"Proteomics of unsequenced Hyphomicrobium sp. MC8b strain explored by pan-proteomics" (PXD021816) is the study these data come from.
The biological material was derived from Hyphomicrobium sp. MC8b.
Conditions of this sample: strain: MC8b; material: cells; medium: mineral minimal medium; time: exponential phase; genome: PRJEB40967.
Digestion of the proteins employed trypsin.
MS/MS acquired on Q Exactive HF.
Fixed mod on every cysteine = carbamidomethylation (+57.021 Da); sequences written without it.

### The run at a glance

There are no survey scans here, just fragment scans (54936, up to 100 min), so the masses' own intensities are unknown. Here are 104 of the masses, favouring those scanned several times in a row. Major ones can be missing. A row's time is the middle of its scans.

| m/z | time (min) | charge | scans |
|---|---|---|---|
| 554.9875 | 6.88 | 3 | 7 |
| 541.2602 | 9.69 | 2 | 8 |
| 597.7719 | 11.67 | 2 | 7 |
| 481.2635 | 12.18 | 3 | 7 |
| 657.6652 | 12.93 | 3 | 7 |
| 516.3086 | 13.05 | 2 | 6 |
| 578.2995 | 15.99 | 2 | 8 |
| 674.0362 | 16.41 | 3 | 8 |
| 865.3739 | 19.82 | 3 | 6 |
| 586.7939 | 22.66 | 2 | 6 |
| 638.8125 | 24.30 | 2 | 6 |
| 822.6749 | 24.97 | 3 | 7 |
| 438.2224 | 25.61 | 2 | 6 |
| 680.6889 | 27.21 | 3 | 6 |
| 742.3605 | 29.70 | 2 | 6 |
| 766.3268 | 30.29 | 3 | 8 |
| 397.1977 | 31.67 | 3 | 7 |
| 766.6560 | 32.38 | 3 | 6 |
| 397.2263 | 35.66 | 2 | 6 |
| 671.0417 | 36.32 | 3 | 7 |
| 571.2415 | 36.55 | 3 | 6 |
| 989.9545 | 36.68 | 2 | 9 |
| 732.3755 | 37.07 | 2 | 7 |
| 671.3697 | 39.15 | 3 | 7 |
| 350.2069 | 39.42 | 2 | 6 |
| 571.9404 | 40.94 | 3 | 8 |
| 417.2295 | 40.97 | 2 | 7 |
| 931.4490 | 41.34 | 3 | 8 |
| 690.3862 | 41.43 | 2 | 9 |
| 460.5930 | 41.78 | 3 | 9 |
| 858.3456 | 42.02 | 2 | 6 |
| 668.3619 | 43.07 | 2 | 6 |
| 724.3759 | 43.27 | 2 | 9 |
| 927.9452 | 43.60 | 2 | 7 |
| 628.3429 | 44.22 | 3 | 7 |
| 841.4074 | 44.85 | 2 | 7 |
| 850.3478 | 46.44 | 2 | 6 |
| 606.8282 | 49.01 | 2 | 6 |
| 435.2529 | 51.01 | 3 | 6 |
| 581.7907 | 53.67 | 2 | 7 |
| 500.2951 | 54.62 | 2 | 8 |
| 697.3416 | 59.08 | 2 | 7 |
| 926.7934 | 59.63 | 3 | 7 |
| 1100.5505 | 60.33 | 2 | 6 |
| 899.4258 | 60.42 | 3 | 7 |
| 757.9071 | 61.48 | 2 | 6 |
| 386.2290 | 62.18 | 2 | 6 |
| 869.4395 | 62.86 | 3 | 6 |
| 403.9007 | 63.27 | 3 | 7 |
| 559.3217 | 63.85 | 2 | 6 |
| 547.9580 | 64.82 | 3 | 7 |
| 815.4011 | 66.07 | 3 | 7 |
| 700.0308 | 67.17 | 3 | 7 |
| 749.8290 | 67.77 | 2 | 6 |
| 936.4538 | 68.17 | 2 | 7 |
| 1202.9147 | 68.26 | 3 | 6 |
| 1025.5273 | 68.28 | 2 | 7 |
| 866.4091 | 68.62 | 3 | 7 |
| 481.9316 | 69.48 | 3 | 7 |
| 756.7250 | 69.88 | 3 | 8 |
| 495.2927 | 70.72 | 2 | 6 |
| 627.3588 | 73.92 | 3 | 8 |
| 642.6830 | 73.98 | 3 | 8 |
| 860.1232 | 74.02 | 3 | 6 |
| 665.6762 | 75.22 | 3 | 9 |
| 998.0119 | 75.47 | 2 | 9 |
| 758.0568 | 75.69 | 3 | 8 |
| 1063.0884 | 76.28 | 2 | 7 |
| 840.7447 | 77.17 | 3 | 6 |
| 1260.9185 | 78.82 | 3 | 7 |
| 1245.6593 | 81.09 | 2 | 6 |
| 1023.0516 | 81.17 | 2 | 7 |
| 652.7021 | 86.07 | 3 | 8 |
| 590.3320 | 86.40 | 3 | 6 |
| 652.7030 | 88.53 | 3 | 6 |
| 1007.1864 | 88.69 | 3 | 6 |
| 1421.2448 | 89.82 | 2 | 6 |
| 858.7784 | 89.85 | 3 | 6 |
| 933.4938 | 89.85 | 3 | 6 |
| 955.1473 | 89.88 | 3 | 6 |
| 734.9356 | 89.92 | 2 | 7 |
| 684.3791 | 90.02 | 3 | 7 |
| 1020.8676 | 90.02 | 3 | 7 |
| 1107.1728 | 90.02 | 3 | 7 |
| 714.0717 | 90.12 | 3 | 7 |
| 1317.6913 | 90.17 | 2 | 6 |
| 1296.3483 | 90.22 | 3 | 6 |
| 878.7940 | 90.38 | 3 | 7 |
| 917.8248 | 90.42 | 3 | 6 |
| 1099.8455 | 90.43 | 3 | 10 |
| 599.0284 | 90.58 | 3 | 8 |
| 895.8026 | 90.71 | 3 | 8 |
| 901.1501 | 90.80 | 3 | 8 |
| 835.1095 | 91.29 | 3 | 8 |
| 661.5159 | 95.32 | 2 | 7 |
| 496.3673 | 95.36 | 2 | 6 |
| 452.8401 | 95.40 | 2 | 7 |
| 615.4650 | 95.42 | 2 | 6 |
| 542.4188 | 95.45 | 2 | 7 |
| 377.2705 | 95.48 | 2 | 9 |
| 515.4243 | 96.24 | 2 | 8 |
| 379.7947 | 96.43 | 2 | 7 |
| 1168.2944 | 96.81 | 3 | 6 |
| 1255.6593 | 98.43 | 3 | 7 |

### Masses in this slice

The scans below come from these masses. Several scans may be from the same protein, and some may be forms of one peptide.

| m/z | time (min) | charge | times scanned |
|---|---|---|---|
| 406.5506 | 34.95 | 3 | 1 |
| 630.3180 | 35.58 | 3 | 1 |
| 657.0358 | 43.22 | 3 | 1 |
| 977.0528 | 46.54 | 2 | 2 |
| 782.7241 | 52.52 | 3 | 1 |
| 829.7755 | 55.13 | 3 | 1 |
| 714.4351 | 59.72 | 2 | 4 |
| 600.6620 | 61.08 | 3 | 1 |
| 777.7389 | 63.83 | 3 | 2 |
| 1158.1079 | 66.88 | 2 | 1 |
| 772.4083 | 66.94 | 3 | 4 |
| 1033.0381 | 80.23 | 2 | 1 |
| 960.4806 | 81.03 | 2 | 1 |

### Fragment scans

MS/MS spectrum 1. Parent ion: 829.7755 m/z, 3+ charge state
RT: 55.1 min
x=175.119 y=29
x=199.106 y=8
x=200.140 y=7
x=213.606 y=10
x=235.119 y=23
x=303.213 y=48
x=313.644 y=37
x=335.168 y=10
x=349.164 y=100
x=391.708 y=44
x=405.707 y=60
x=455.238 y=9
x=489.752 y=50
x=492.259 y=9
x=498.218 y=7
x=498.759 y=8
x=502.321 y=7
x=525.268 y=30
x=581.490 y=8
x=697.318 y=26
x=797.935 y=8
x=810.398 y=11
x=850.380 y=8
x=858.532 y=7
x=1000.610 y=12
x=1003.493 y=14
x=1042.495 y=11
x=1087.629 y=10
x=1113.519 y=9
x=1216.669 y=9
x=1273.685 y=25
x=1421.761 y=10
Shortlist:
#1 RM(+15.99)GHAGAIVSAFGESAAEKVEILK	0.99
Protein: Succinate--CoA ligase [ADP-forming] subunit alpha (sucD, A0A1I7NRM8, Hyphomicrobium facile)
Fragment annotation: b6++ (313.644), b7++ (349.164), b8++ (405.707), b9++ (455.238), b10-H2O++ (489.752), b4+ (498.218), b10++ (498.759), y4+ (502.321), b11-H2O++ (525.268), b7+ (697.318), b8+ (810.398), y7+ (858.532), y9+ (1000.610), y10+ (1087.629), y11+ (1216.669), y12+ (1273.685)

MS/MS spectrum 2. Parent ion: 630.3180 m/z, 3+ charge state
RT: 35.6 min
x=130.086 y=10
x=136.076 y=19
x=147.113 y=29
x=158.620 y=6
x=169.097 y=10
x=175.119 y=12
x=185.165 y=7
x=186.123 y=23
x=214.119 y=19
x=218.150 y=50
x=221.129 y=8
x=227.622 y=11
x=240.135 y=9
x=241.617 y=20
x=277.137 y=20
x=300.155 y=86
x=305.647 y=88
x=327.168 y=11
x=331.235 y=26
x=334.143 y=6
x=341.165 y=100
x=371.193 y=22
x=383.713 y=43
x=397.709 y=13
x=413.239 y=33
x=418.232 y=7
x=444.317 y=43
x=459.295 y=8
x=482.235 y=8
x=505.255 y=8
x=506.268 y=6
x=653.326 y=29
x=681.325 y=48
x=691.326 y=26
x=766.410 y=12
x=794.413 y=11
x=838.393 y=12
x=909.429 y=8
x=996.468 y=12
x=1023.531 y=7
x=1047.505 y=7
Shortlist:
#1 RMGHAGAIVSAFGESAAEK	0.98
Protein: Succinate--CoA ligase [ADP-forming] subunit alpha (sucD, A0A1I7NRM8, Hyphomicrobium facile)
Fragment annotation: y1-NH3+ (130.086), y1+ (147.113), b4++ (241.617), b5++ (277.137), b6++ (305.647), b7++ (341.165), b8++ (397.709), y4+ (418.232), b4+ (482.235), y5+ (505.255), a7+ (653.326), b7+ (681.325), y7+ (691.326), a8+ (766.410), b8+ (794.413), y8+ (838.393), y9+ (909.429), y10+ (996.468)

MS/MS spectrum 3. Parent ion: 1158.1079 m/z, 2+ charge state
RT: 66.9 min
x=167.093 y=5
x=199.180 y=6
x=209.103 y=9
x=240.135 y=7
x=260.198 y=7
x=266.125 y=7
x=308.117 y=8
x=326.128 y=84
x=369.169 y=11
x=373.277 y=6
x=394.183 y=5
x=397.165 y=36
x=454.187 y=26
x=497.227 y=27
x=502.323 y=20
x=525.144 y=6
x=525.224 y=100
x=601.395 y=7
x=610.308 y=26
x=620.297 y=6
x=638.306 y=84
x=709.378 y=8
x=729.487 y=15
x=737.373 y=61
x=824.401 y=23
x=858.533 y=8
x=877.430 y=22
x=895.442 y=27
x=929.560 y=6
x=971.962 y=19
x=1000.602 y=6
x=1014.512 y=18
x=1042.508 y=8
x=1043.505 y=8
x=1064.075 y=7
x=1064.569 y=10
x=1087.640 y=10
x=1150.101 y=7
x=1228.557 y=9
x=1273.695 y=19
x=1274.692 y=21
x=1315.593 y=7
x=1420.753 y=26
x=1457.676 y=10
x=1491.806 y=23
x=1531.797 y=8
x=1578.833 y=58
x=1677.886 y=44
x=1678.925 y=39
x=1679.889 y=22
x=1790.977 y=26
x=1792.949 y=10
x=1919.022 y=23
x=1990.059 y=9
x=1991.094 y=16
Relative to scan 1, this peptide measures about 172.10 Da lighter. The peaks in common include that scan's y4+, y7+, y9+, y10+ and y12+. Moved by the same mass: scan 1's b7+ to 525.224 (b6+ here), b8+ to 638.306 (b7+ here).
Shortlist:
#1 MGHAGAIVSAFGESAAEKVEILK	0.99
Protein: Succinate--CoA ligase [ADP-forming] subunit alpha (sucD, A0A1I7NRM8, Hyphomicrobium facile)
Fragment annotation: internal HA (209.103), y2+ (260.198), internal GHA (266.125), b3-H2O+ (308.117), b3+ (326.128), a4+ (369.169), y3+ (373.277), b4+ (397.165), b5+ (454.187), a6+ (497.227), y4+ (502.323), b6+ (525.224), y5+ (601.395), a7+ (610.308), b7-H2O+ (620.297), b7+ (638.306), a8+ (709.378), y6+ (729.487), b8+ (737.373), b9+ (824.401), y7+ (858.533), b10-H2O+ (877.430), b10+ (895.442), y8+ (929.560), b20++ (971.962), y9+ (1000.602), a11+ (1014.512), b11+ (1042.508), b11+ M+1 (1043.505), y21++ (1064.075), y21++ M+1 (1064.569), y10+ (1087.640), b13+ (1228.557), y12+ (1273.695), y12+ M+1 (1274.692), b14+ (1315.593), y13+ (1420.753), b16+ (1457.676), y14+ (1491.806), y15+ (1578.833), y16+ (1677.886), y17+ (1790.977), y19+ (1919.022), y20+ (1990.059)

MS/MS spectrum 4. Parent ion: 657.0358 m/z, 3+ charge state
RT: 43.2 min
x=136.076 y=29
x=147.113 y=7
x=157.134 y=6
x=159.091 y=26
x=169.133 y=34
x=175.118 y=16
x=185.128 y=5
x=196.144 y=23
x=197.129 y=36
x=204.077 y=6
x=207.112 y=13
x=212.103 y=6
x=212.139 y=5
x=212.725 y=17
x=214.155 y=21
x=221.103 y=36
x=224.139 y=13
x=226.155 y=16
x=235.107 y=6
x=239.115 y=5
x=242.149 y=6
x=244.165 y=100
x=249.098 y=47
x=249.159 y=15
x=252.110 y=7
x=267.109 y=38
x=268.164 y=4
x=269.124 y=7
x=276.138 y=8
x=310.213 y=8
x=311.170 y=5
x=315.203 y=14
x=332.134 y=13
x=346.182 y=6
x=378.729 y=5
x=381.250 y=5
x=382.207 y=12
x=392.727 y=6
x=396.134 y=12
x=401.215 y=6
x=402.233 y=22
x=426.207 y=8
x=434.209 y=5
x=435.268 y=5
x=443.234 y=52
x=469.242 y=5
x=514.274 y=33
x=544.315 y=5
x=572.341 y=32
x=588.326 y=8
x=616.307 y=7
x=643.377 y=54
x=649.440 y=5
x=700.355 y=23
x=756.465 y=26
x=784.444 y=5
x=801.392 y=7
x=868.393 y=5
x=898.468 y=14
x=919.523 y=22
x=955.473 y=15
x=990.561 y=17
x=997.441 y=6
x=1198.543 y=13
Shortlist:
#1 EHM(+15.99)KKPVIAYIAGLSAPK	0.99
Protein: Succinate--CoA ligase [ADP-forming] subunit alpha (sucD, A0A1I7NRM8, Hyphomicrobium facile)
Fragment annotation: imm. Y (136.076), y1+ (147.113), internal IA-CO (157.134), internal PV-CO (169.133), internal IA (185.128), internal PV (197.129), internal AY-CO (207.112), y2-H2O+ (226.155), internal AY (235.107), a2+ (239.115), internal IAG (242.149), y2+ (244.165), b2-H2O+ (249.098), y5-H2O++ (249.159), b2+ (267.109), internal M(+15.99)K (276.138), internal PVI (310.213), y3+ (315.203), internal PVIA (381.250), b3-H2O+ (396.134), y4+ (402.233), internal PVIAY (544.315), y6+ (572.341), y7+ (643.377), y8+ (756.465), b14++ (784.444), y9+ (919.523), y10+ (990.561)

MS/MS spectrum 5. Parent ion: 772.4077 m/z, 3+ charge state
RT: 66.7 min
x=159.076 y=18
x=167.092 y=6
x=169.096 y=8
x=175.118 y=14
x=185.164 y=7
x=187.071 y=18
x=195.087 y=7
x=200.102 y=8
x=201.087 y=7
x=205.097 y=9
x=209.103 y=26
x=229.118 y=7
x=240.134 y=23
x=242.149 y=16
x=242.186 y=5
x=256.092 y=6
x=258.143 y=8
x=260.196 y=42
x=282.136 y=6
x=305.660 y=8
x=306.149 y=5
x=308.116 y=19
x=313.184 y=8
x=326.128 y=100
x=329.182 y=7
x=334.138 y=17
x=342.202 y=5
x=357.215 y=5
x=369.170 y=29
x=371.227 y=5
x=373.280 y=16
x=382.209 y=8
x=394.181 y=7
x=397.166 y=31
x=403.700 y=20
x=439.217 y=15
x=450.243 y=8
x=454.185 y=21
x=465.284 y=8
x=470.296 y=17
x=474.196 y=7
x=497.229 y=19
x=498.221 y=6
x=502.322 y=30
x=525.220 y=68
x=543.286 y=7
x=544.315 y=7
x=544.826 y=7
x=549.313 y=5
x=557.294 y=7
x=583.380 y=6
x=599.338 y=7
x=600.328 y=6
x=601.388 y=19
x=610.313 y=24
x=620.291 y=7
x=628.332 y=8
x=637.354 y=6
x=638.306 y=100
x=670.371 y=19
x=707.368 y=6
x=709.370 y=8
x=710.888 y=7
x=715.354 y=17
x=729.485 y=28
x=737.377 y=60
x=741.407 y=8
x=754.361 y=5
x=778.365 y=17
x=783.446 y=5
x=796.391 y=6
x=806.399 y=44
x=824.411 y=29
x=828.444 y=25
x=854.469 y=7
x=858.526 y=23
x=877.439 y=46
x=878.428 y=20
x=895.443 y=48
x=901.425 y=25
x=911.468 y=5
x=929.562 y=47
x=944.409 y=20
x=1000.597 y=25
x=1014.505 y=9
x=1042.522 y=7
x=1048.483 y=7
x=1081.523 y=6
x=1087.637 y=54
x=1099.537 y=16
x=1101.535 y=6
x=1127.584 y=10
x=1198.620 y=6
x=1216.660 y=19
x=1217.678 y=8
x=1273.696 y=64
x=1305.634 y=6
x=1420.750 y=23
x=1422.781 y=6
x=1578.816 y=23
The same neutral mass as scan 3, at another charge and at about the same time. Recurring here: scan 3's y6+, y7+, y8+, y9+, y10+, y12+, y13+ and y15+.
Shortlist:
#1 MGHAGAIVSAFGESAAEKVEILK	0.99
Protein: Succinate--CoA ligase [ADP-forming] subunit alpha (sucD, A0A1I7NRM8, Hyphomicrobium facile)
Fragment annotation: internal SA (159.076), internal GH-CO (167.092), internal GE (187.071), internal GH (195.087), internal AGA (200.102), internal AE (201.087), internal FG (205.097), internal HA (209.103), internal VE (229.118), internal EK-H2O (240.134), internal GAI (242.149), y2-H2O+ (242.186), internal EK (258.143), y2+ (260.196), b3-H2O+ (308.116), internal AGAI (313.184), b3+ (326.128), internal AEK (329.182), internal FGE (334.138), internal VEI (342.202), internal EKV (357.215), a4+ (369.170), internal AIVS (371.227), y3+ (373.280), b4+ (397.166), b9-H2O++ (403.700), b10-H2O++ (439.217), b5+ (454.185), y8++ (465.284), internal KVEI (470.296), a6+ (497.229), y4+ (502.322), b6+ (525.220), y10++ (544.315), y5-H2O+ (583.380), y11-NH3++ (600.328), y5+ (601.388), a7+ (610.313), b7-H2O+ (620.291), y12++ (637.354), b7+ (638.306), y13++ (710.888), y6+ (729.485), b8+ (737.377), b9-H2O+ (806.399), b9+ (824.411), y7+ (858.526), b10-H2O+ (877.439), b10+ (895.443), y8+ (929.562), y9+ (1000.597), b11+ (1042.522), b12-H2O+ (1081.523), y10+ (1087.637), b12+ (1099.537), y11+ (1216.660), y12+ (1273.696), y13+ (1420.750), y15+ (1578.816)

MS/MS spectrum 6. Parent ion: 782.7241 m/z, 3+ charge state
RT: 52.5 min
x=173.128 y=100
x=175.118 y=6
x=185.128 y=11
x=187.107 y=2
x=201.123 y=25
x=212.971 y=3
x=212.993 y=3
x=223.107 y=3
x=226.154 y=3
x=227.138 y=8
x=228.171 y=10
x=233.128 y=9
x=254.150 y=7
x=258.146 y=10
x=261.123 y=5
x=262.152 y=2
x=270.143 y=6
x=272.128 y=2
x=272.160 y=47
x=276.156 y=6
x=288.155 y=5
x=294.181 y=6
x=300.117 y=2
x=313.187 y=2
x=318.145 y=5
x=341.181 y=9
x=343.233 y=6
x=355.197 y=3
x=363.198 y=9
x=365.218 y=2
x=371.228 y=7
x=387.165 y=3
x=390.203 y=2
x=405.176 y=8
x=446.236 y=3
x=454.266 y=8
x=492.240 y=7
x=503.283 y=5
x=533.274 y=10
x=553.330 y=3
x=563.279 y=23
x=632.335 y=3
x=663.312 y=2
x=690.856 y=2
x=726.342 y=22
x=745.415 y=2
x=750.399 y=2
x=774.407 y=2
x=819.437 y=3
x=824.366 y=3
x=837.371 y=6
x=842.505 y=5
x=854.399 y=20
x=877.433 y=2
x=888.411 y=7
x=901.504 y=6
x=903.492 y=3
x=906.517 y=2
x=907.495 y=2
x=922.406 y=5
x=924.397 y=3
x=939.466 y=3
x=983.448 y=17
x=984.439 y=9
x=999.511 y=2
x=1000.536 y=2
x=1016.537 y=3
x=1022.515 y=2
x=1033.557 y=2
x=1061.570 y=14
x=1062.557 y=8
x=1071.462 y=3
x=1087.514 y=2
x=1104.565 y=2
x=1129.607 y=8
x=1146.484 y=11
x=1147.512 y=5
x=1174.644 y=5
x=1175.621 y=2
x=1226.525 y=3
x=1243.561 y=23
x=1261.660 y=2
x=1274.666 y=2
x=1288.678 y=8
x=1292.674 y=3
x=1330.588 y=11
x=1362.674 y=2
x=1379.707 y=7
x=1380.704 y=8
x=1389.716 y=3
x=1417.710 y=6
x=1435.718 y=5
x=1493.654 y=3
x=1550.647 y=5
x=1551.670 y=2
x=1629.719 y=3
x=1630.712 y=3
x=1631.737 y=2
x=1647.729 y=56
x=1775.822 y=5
Shortlist:
#1 TVSALVKPGYSPYEQYAETSR	0.99
Protein: WD domain-containing protein, G-beta repeat-containing protein (SAMN04488557_3105, A0A1I7NRT6, Hyphomicrobium facile)
Fragment annotation: a2+ (173.128), y1+ (175.118), internal AL (185.128), internal VS (187.107), b2+ (201.123), internal KP (226.154), internal VK (228.171), internal PY-CO (233.128), internal SAL-H2O (254.150), internal VSA (258.146), internal PY (261.123), y2+ (262.152), b3-H2O+ (270.143), internal SAL (272.160), b3+ (288.155), internal PGY (318.145), b4-H2O+ (341.181), y3+ (363.198), internal VSAL (371.228), internal PGYS (405.176), internal KPGY (446.236), b5-H2O+ (454.266), y4+ (492.240), b6-H2O+ (553.330), y5+ (563.279), y6+ (726.342), y14++ (824.366), y7-NH3+ (837.371), y7+ (854.399), y15++ (888.411), y8+ (983.448), y10-NH3+ (1226.525), y10+ (1243.561), y11+ (1330.588), y12+ (1493.654), y14-H2O+ (1629.719), y14-NH3+ (1630.712), y14+ (1647.729), y15+ (1775.822)

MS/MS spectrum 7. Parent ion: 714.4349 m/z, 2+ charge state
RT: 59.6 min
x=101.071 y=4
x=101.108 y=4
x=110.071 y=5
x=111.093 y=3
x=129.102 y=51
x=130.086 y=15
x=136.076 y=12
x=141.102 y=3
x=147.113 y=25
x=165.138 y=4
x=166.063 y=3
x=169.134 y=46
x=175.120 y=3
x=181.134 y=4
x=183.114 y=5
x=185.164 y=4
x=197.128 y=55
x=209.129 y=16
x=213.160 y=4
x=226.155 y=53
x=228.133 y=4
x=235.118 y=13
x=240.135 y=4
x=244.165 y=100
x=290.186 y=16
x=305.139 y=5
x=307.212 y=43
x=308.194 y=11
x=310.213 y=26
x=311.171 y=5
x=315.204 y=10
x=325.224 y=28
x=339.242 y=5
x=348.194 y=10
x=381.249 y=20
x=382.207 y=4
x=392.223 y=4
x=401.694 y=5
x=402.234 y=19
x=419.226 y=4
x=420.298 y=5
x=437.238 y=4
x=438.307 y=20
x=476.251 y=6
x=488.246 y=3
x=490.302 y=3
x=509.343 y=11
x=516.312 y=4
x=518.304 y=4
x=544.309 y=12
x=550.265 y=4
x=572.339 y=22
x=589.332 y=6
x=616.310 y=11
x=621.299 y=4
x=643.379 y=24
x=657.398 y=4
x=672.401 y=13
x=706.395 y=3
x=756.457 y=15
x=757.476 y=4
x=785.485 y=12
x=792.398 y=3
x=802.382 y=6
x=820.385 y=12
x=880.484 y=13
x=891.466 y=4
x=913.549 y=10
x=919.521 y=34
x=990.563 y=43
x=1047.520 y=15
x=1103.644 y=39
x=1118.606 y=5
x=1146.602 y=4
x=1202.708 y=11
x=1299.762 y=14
Against scan 4, the neutral mass is about 541.23 Da lighter. The peaks in common include that scan's y2+, y3+, y4+, y6+, y7+, y8+, y9+ and y10+.
Shortlist:
#1 KPVIAYIAGLSAPK	0.99
Protein: Succinate--CoA ligase [ADP-forming] subunit alpha (sucD, A0A1I7NRM8, Hyphomicrobium facile)
Fragment annotation: a1+ (101.108), y1-H2O+ (129.102), y1-NH3+ (130.086), imm. Y (136.076), y1+ (147.113), internal PV-CO (169.134), internal VI-CO (185.164), internal PV (197.128), b2-NH3+ (209.129), internal VI (213.160), b2+ (226.155), y2+ (244.165), b3-H2O+ (307.212), b3-NH3+ (308.194), internal PVI (310.213), y3+ (315.204), b3+ (325.224), internal IAY (348.194), internal PVIA (381.249), y4+ (402.234), internal AYIA (419.226), b4-H2O+ (420.298), b4+ (438.307), b5+ (509.343), internal PVIAY (544.309), y6+ (572.339), y7+ (643.379), internal PVIAYI (657.398), b6+ (672.401), y8+ (756.457), b7+ (785.485), b9+ (913.549), y9+ (919.521), y10+ (990.563), y11+ (1103.644), y12+ (1202.708), y13+ (1299.762)

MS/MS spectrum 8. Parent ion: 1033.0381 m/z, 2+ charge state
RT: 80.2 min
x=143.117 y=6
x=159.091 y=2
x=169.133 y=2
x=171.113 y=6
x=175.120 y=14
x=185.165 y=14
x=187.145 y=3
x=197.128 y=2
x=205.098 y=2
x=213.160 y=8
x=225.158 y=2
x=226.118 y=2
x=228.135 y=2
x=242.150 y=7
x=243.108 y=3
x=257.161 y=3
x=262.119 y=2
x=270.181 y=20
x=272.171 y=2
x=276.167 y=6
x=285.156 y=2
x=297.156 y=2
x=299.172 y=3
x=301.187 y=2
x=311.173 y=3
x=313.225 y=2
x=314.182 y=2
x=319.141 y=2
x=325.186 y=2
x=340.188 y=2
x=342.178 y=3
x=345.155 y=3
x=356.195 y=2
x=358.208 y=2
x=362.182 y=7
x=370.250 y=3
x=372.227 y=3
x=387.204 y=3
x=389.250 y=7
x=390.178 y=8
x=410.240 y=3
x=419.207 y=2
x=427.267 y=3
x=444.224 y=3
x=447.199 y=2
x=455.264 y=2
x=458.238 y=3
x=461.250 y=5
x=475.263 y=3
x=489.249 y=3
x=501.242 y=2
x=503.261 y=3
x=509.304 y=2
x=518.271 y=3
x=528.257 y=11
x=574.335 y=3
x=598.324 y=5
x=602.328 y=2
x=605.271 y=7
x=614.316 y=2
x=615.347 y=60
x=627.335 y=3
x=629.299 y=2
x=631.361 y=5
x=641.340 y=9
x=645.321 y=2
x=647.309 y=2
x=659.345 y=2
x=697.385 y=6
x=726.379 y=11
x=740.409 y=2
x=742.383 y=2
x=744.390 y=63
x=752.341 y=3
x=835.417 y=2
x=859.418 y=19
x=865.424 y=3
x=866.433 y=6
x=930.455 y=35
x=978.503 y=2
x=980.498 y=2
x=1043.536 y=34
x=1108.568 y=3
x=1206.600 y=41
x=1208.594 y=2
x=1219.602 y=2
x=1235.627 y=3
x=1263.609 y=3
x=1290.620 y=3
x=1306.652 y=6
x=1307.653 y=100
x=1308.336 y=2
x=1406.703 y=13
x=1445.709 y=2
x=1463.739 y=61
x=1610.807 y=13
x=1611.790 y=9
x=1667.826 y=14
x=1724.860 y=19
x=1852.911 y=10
Shortlist:
#1 VLGAGGFGVTYLADEPELTR	0.99
Protein: WD domain-containing protein, G-beta repeat-containing protein (SAMN04488557_3105, A0A1I7NRT6, Hyphomicrobium facile)
Fragment annotation: internal LG-CO (143.117), internal LG (171.113), y1+ (175.120), a2+ (185.165), internal GF (205.098), b2+ (213.160), internal LGA (242.150), internal GAGG (243.108), internal GGF (262.119), b3+ (270.181), y2+ (276.167), internal LGAG (299.172), internal GGFG (319.141), internal PEL (340.188), y3-NH3+ (372.227), y3+ (389.250), a6+ (427.267), b6+ (455.264), a7+ (574.335), y5-NH3+ (598.324), b7+ (602.328), y5+ (615.347), a8+ (631.361), b8-H2O+ (641.340), y11-H2O++ (645.321), b8+ (659.345), y6-H2O+ (726.379), b9-H2O+ (740.409), y6+ (744.390), y7+ (859.418), y8+ (930.455), y9+ (1043.536), y10+ (1206.600), y11-NH3+ (1290.620), y11+ (1307.653), y12+ (1406.703), y13+ (1463.739), y14+ (1610.807), y15+ (1667.826), y16+ (1724.860), y18+ (1852.911)

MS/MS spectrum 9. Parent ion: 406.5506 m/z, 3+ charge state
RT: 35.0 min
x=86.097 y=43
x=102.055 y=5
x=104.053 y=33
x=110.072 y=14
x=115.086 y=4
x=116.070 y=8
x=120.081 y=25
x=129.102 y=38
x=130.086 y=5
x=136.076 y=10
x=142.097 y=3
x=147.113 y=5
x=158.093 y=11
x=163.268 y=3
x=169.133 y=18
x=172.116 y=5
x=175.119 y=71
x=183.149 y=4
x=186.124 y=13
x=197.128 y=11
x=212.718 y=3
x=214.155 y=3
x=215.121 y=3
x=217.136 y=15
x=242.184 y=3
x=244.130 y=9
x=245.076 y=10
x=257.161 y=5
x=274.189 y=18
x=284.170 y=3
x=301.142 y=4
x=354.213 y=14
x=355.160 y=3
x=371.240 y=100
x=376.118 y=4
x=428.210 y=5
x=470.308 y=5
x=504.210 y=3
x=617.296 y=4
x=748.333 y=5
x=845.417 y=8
Shortlist:
#1 MLKDEMVPVR	0.99
Protein: a variant or close relative of WD domain-containing protein, G-beta repeat-containing protein (SAMN04488557_3105, A0A1I7NRT6, Hyphomicrobium facile)
Fragment annotation: imm. L/I (86.097), imm. E (102.055), imm. M (104.053), y1-NH3+ (158.093), internal VP-CO (169.133), y1+ (175.119), y3++ (186.124), internal VP (197.128), a2+ (217.136), internal LK (242.184), internal KD (244.130), internal DE (245.076), y2-NH3+ (257.161), y2+ (274.189), y3-NH3+ (354.213), y3+ (371.240), internal DEM (376.118), y4+ (470.308), internal KDEM (504.210), b5+ (617.296), b6+ (748.333), y7+ (845.417)

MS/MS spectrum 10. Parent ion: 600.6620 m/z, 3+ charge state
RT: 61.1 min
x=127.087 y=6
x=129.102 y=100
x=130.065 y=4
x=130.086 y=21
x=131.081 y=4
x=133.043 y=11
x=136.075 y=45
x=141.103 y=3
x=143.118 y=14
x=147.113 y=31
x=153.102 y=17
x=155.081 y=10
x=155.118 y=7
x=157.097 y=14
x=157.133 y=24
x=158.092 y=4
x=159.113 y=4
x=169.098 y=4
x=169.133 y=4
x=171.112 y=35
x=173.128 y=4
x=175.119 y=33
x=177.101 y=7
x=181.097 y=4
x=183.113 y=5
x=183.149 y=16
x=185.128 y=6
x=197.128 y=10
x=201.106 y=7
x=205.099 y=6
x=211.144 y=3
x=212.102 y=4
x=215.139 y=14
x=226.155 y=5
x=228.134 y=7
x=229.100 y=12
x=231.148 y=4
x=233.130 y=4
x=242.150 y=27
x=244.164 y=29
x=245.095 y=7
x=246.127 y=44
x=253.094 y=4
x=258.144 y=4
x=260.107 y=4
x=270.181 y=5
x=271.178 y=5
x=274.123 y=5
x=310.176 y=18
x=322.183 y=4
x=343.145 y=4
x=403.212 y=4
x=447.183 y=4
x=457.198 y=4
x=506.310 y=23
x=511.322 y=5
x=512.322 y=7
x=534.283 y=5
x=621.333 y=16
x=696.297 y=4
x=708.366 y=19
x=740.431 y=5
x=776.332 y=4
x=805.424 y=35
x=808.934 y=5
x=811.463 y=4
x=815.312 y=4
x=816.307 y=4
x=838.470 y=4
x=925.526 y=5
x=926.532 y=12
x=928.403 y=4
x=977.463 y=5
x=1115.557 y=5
Shortlist:
#1 KVSIKEYFPSDFALR	0.90
Protein: WD domain-containing protein, G-beta repeat-containing protein (SAMN04488557_3105, A0A1I7NRT6, Hyphomicrobium facile)
Fragment annotation: imm. Y (136.075), y1-NH3+ (158.092), y1+ (175.119), b2-NH3+ (211.144), b5-NH3++ (270.181), y2-NH3+ (271.178), y7++ (403.212), internal FPSD (447.183), y4+ (506.310), y5+ (621.333), y6+ (708.366), y7+ (805.424), y9+ (1115.557)

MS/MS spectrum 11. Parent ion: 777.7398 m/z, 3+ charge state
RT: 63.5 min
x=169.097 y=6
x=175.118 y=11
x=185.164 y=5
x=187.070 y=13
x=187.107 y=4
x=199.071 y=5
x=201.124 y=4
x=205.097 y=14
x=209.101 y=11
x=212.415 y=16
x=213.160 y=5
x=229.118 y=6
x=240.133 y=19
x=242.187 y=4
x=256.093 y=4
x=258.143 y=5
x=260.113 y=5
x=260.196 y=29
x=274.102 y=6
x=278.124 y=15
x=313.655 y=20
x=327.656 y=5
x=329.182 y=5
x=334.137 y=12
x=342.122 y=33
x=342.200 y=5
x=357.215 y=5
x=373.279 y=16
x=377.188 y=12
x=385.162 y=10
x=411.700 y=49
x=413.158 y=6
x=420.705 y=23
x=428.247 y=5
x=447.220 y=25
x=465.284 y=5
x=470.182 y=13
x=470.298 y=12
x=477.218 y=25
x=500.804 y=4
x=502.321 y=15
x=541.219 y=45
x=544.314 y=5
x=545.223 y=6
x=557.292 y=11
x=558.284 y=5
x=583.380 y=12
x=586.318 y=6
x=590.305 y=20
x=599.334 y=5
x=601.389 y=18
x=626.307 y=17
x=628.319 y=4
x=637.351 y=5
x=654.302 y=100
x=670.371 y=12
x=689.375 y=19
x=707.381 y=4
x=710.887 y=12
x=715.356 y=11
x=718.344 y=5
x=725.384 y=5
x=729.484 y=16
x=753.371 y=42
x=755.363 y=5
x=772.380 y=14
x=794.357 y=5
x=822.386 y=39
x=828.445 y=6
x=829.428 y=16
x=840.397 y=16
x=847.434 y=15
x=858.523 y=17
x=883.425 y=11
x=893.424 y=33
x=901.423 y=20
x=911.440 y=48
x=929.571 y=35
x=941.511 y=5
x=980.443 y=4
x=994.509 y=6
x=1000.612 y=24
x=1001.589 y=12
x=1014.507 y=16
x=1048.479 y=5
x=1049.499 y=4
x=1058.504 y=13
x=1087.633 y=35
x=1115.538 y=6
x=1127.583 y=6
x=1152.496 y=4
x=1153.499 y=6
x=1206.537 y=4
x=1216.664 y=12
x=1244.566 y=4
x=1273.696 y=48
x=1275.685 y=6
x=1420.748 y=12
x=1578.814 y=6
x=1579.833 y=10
Relative to scan 5, this peptide measures about 16.00 Da heavier. The peaks in common include that scan's y10+, y10++, y11+, y12+, y12++, y13+, y13++ and y15+. Moved by the same mass: that scan's b3+ to 342.122, b4+ to 413.158, b5+ to 470.182, b6+ to 541.219, b7+ to 654.302.
Shortlist:
#1 M(+15.99)GHAGAIVSAFGESAAEKVEILK	0.99
Protein: Succinate--CoA ligase [ADP-forming] subunit alpha (sucD, A0A1I7NRM8, Hyphomicrobium facile)
Fragment annotation: internal VS-H2O (169.097), internal IV-CO (185.164), internal GE (187.070), internal VS (187.107), internal VE-CO (201.124), internal FG (205.097), internal HA (209.101), internal IV (213.160), internal VE (229.118), internal EK-H2O (240.133), y2-H2O+ (242.187), internal GES-H2O (256.093), internal EK (258.143), y2+ (260.196), internal GES (274.102), b3-CH4SO+ (278.124), b7++ (327.656), internal AEK (329.182), internal FGE (334.137), b3+ (342.122), internal VEI (342.200), internal EKV (357.215), y3+ (373.279), b8++ (377.188), a4+ (385.162), b9-H2O++ (411.700), b4+ (413.158), b9++ (420.705), internal AEKV (428.247), b10-H2O++ (447.220), y8++ (465.284), b5+ (470.182), internal KVEI (470.298), b6-CH4SO+ (477.218), y9++ (500.804), y4+ (502.321), b6+ (541.219), y10++ (544.314), y5-H2O+ (583.380), b7-CH4SO+ (590.305), y5+ (601.389), a7+ (626.307), y12++ (637.351), b7+ (654.302), b8-CH4SO+ (689.375), y13++ (710.887), y6+ (729.484), b8+ (753.371), b9-H2O+ (822.386), b9+ (840.397), b10-CH4SO+ (847.434), y7+ (858.523), b10-H2O+ (893.424), b10+ (911.440), y8+ (929.571), b11-CH4SO+ (994.509), y9+ (1000.612), b11+ (1058.504), y10+ (1087.633), b12+ (1115.538), y11+ (1216.664), b13+ (1244.566), y12+ (1273.696), y13+ (1420.748), y15+ (1578.814)

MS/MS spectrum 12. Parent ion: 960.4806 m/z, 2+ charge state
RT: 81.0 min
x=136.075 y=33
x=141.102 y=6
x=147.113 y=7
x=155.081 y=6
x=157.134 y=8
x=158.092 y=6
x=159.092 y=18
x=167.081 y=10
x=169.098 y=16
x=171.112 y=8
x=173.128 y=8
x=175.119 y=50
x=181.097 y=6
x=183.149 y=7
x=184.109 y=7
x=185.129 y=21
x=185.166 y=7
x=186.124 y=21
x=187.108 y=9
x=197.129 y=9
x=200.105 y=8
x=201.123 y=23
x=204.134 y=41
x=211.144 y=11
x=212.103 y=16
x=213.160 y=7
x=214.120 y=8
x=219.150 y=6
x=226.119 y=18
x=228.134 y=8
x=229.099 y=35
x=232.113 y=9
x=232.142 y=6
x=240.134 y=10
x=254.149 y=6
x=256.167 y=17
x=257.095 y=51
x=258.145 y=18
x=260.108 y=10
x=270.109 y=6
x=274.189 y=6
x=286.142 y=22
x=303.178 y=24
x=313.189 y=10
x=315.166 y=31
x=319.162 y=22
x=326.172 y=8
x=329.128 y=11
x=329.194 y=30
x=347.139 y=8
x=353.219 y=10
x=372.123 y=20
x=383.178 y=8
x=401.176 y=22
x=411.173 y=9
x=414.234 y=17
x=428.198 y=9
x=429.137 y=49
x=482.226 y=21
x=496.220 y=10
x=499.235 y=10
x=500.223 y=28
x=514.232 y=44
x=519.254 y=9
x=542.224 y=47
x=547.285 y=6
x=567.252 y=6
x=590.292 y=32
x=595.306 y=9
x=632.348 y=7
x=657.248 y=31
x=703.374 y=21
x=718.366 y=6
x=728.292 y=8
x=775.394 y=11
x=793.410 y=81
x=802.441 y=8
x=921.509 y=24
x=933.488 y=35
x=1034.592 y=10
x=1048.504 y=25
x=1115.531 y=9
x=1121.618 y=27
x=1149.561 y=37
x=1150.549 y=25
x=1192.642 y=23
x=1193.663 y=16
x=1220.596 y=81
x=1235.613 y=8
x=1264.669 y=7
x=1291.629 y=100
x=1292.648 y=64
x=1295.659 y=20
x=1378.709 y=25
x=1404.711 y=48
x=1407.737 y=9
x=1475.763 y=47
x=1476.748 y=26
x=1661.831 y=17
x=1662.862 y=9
Shortlist: no confident match

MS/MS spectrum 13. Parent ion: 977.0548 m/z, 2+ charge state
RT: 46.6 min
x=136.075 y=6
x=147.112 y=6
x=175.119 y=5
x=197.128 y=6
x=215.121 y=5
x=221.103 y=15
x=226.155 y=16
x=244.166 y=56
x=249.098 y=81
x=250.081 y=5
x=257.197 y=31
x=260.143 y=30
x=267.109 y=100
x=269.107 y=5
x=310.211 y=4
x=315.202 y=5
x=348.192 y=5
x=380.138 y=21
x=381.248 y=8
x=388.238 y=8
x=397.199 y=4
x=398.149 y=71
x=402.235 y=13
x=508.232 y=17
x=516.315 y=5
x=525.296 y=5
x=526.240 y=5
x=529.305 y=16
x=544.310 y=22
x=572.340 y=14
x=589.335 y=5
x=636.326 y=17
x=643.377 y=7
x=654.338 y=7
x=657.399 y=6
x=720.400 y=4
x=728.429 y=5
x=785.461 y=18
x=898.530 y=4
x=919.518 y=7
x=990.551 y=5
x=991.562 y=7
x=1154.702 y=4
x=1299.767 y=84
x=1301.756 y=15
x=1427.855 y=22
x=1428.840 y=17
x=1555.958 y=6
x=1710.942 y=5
Against scan 4, the neutral mass is about 15.99 Da lighter. Shared peaks include scan 4's b2+, y1+, y2+, y3+, y4+, y6+, y7+ and y9+.
Shortlist:
#1 EHMKKPVIAYIAGLSAPK	0.99
Protein: Succinate--CoA ligase [ADP-forming] subunit alpha (sucD, A0A1I7NRM8, Hyphomicrobium facile)
Fragment annotation: imm. Y (136.075), y1+ (147.112), internal PV (197.128), y2-H2O+ (226.155), y2+ (244.166), b2-H2O+ (249.098), internal KK (257.197), internal MK (260.143), b2+ (267.109), internal HM (269.107), internal PVI (310.211), y3+ (315.202), internal IAY (348.192), b3-H2O+ (380.138), internal PVIA (381.248), internal MKK (388.238), internal HMK (397.199), b3+ (398.149), y4+ (402.235), b4-H2O+ (508.232), internal HMKK (525.296), b4+ (526.240), internal PVIAY (544.310), y6+ (572.340), b5-H2O+ (636.326), y7+ (643.377), b5+ (654.338), internal PVIAYI (657.399), y9+ (919.518), y13+ (1299.767), y14+ (1427.855), y15+ (1555.958)

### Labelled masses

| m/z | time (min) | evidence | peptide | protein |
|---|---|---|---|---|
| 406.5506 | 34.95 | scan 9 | MLKDEMVPVR | a variant or close relative of WD domain-containing protein, G-beta repeat-containing protein (A0A1I7NRT6) |
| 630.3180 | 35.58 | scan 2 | RMGHAGAIVSAFGESAAEK | sucD |
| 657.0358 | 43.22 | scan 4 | EHM(+15.99)KKPVIAYIAGLSAPK | sucD |
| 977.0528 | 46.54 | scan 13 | EHMKKPVIAYIAGLSAPK | sucD |
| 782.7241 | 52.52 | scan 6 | TVSALVKPGYSPYEQYAETSR | WD domain-containing protein, G-beta repeat-containing protein (A0A1I7NRT6) |
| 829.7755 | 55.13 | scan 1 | RM(+15.99)GHAGAIVSAFGESAAEKVEILK | sucD |
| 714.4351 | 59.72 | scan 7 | KPVIAYIAGLSAPK | sucD |
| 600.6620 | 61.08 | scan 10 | KVSIKEYFPSDFALR | WD domain-containing protein, G-beta repeat-containing protein (A0A1I7NRT6) |
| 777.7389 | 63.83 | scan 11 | M(+15.99)GHAGAIVSAFGESAAEKVEILK | sucD |
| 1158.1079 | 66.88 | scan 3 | MGHAGAIVSAFGESAAEKVEILK | sucD |
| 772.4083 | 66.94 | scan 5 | MGHAGAIVSAFGESAAEKVEILK | sucD |
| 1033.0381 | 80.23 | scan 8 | VLGAGGFGVTYLADEPELTR | WD domain-containing protein, G-beta repeat-containing protein (A0A1I7NRT6) |
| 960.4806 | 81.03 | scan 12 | unknown | - |

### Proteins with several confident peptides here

- Scans 1, 2, 3, 4, 5, 7, 11 and 13: 5 peptides of Succinate--CoA ligase [ADP-forming] subunit alpha (sucD, A0A1I7NRM8, Hyphomicrobium facile). These scans cover residues 228-245 and 248-271 of its 299 residues.
- Scans 6, 8, 9 and 10: 4 peptides of WD domain-containing protein, G-beta repeat-containing protein (SAMN04488557_3105, A0A1I7NRT6, Hyphomicrobium facile) or of its close relatives.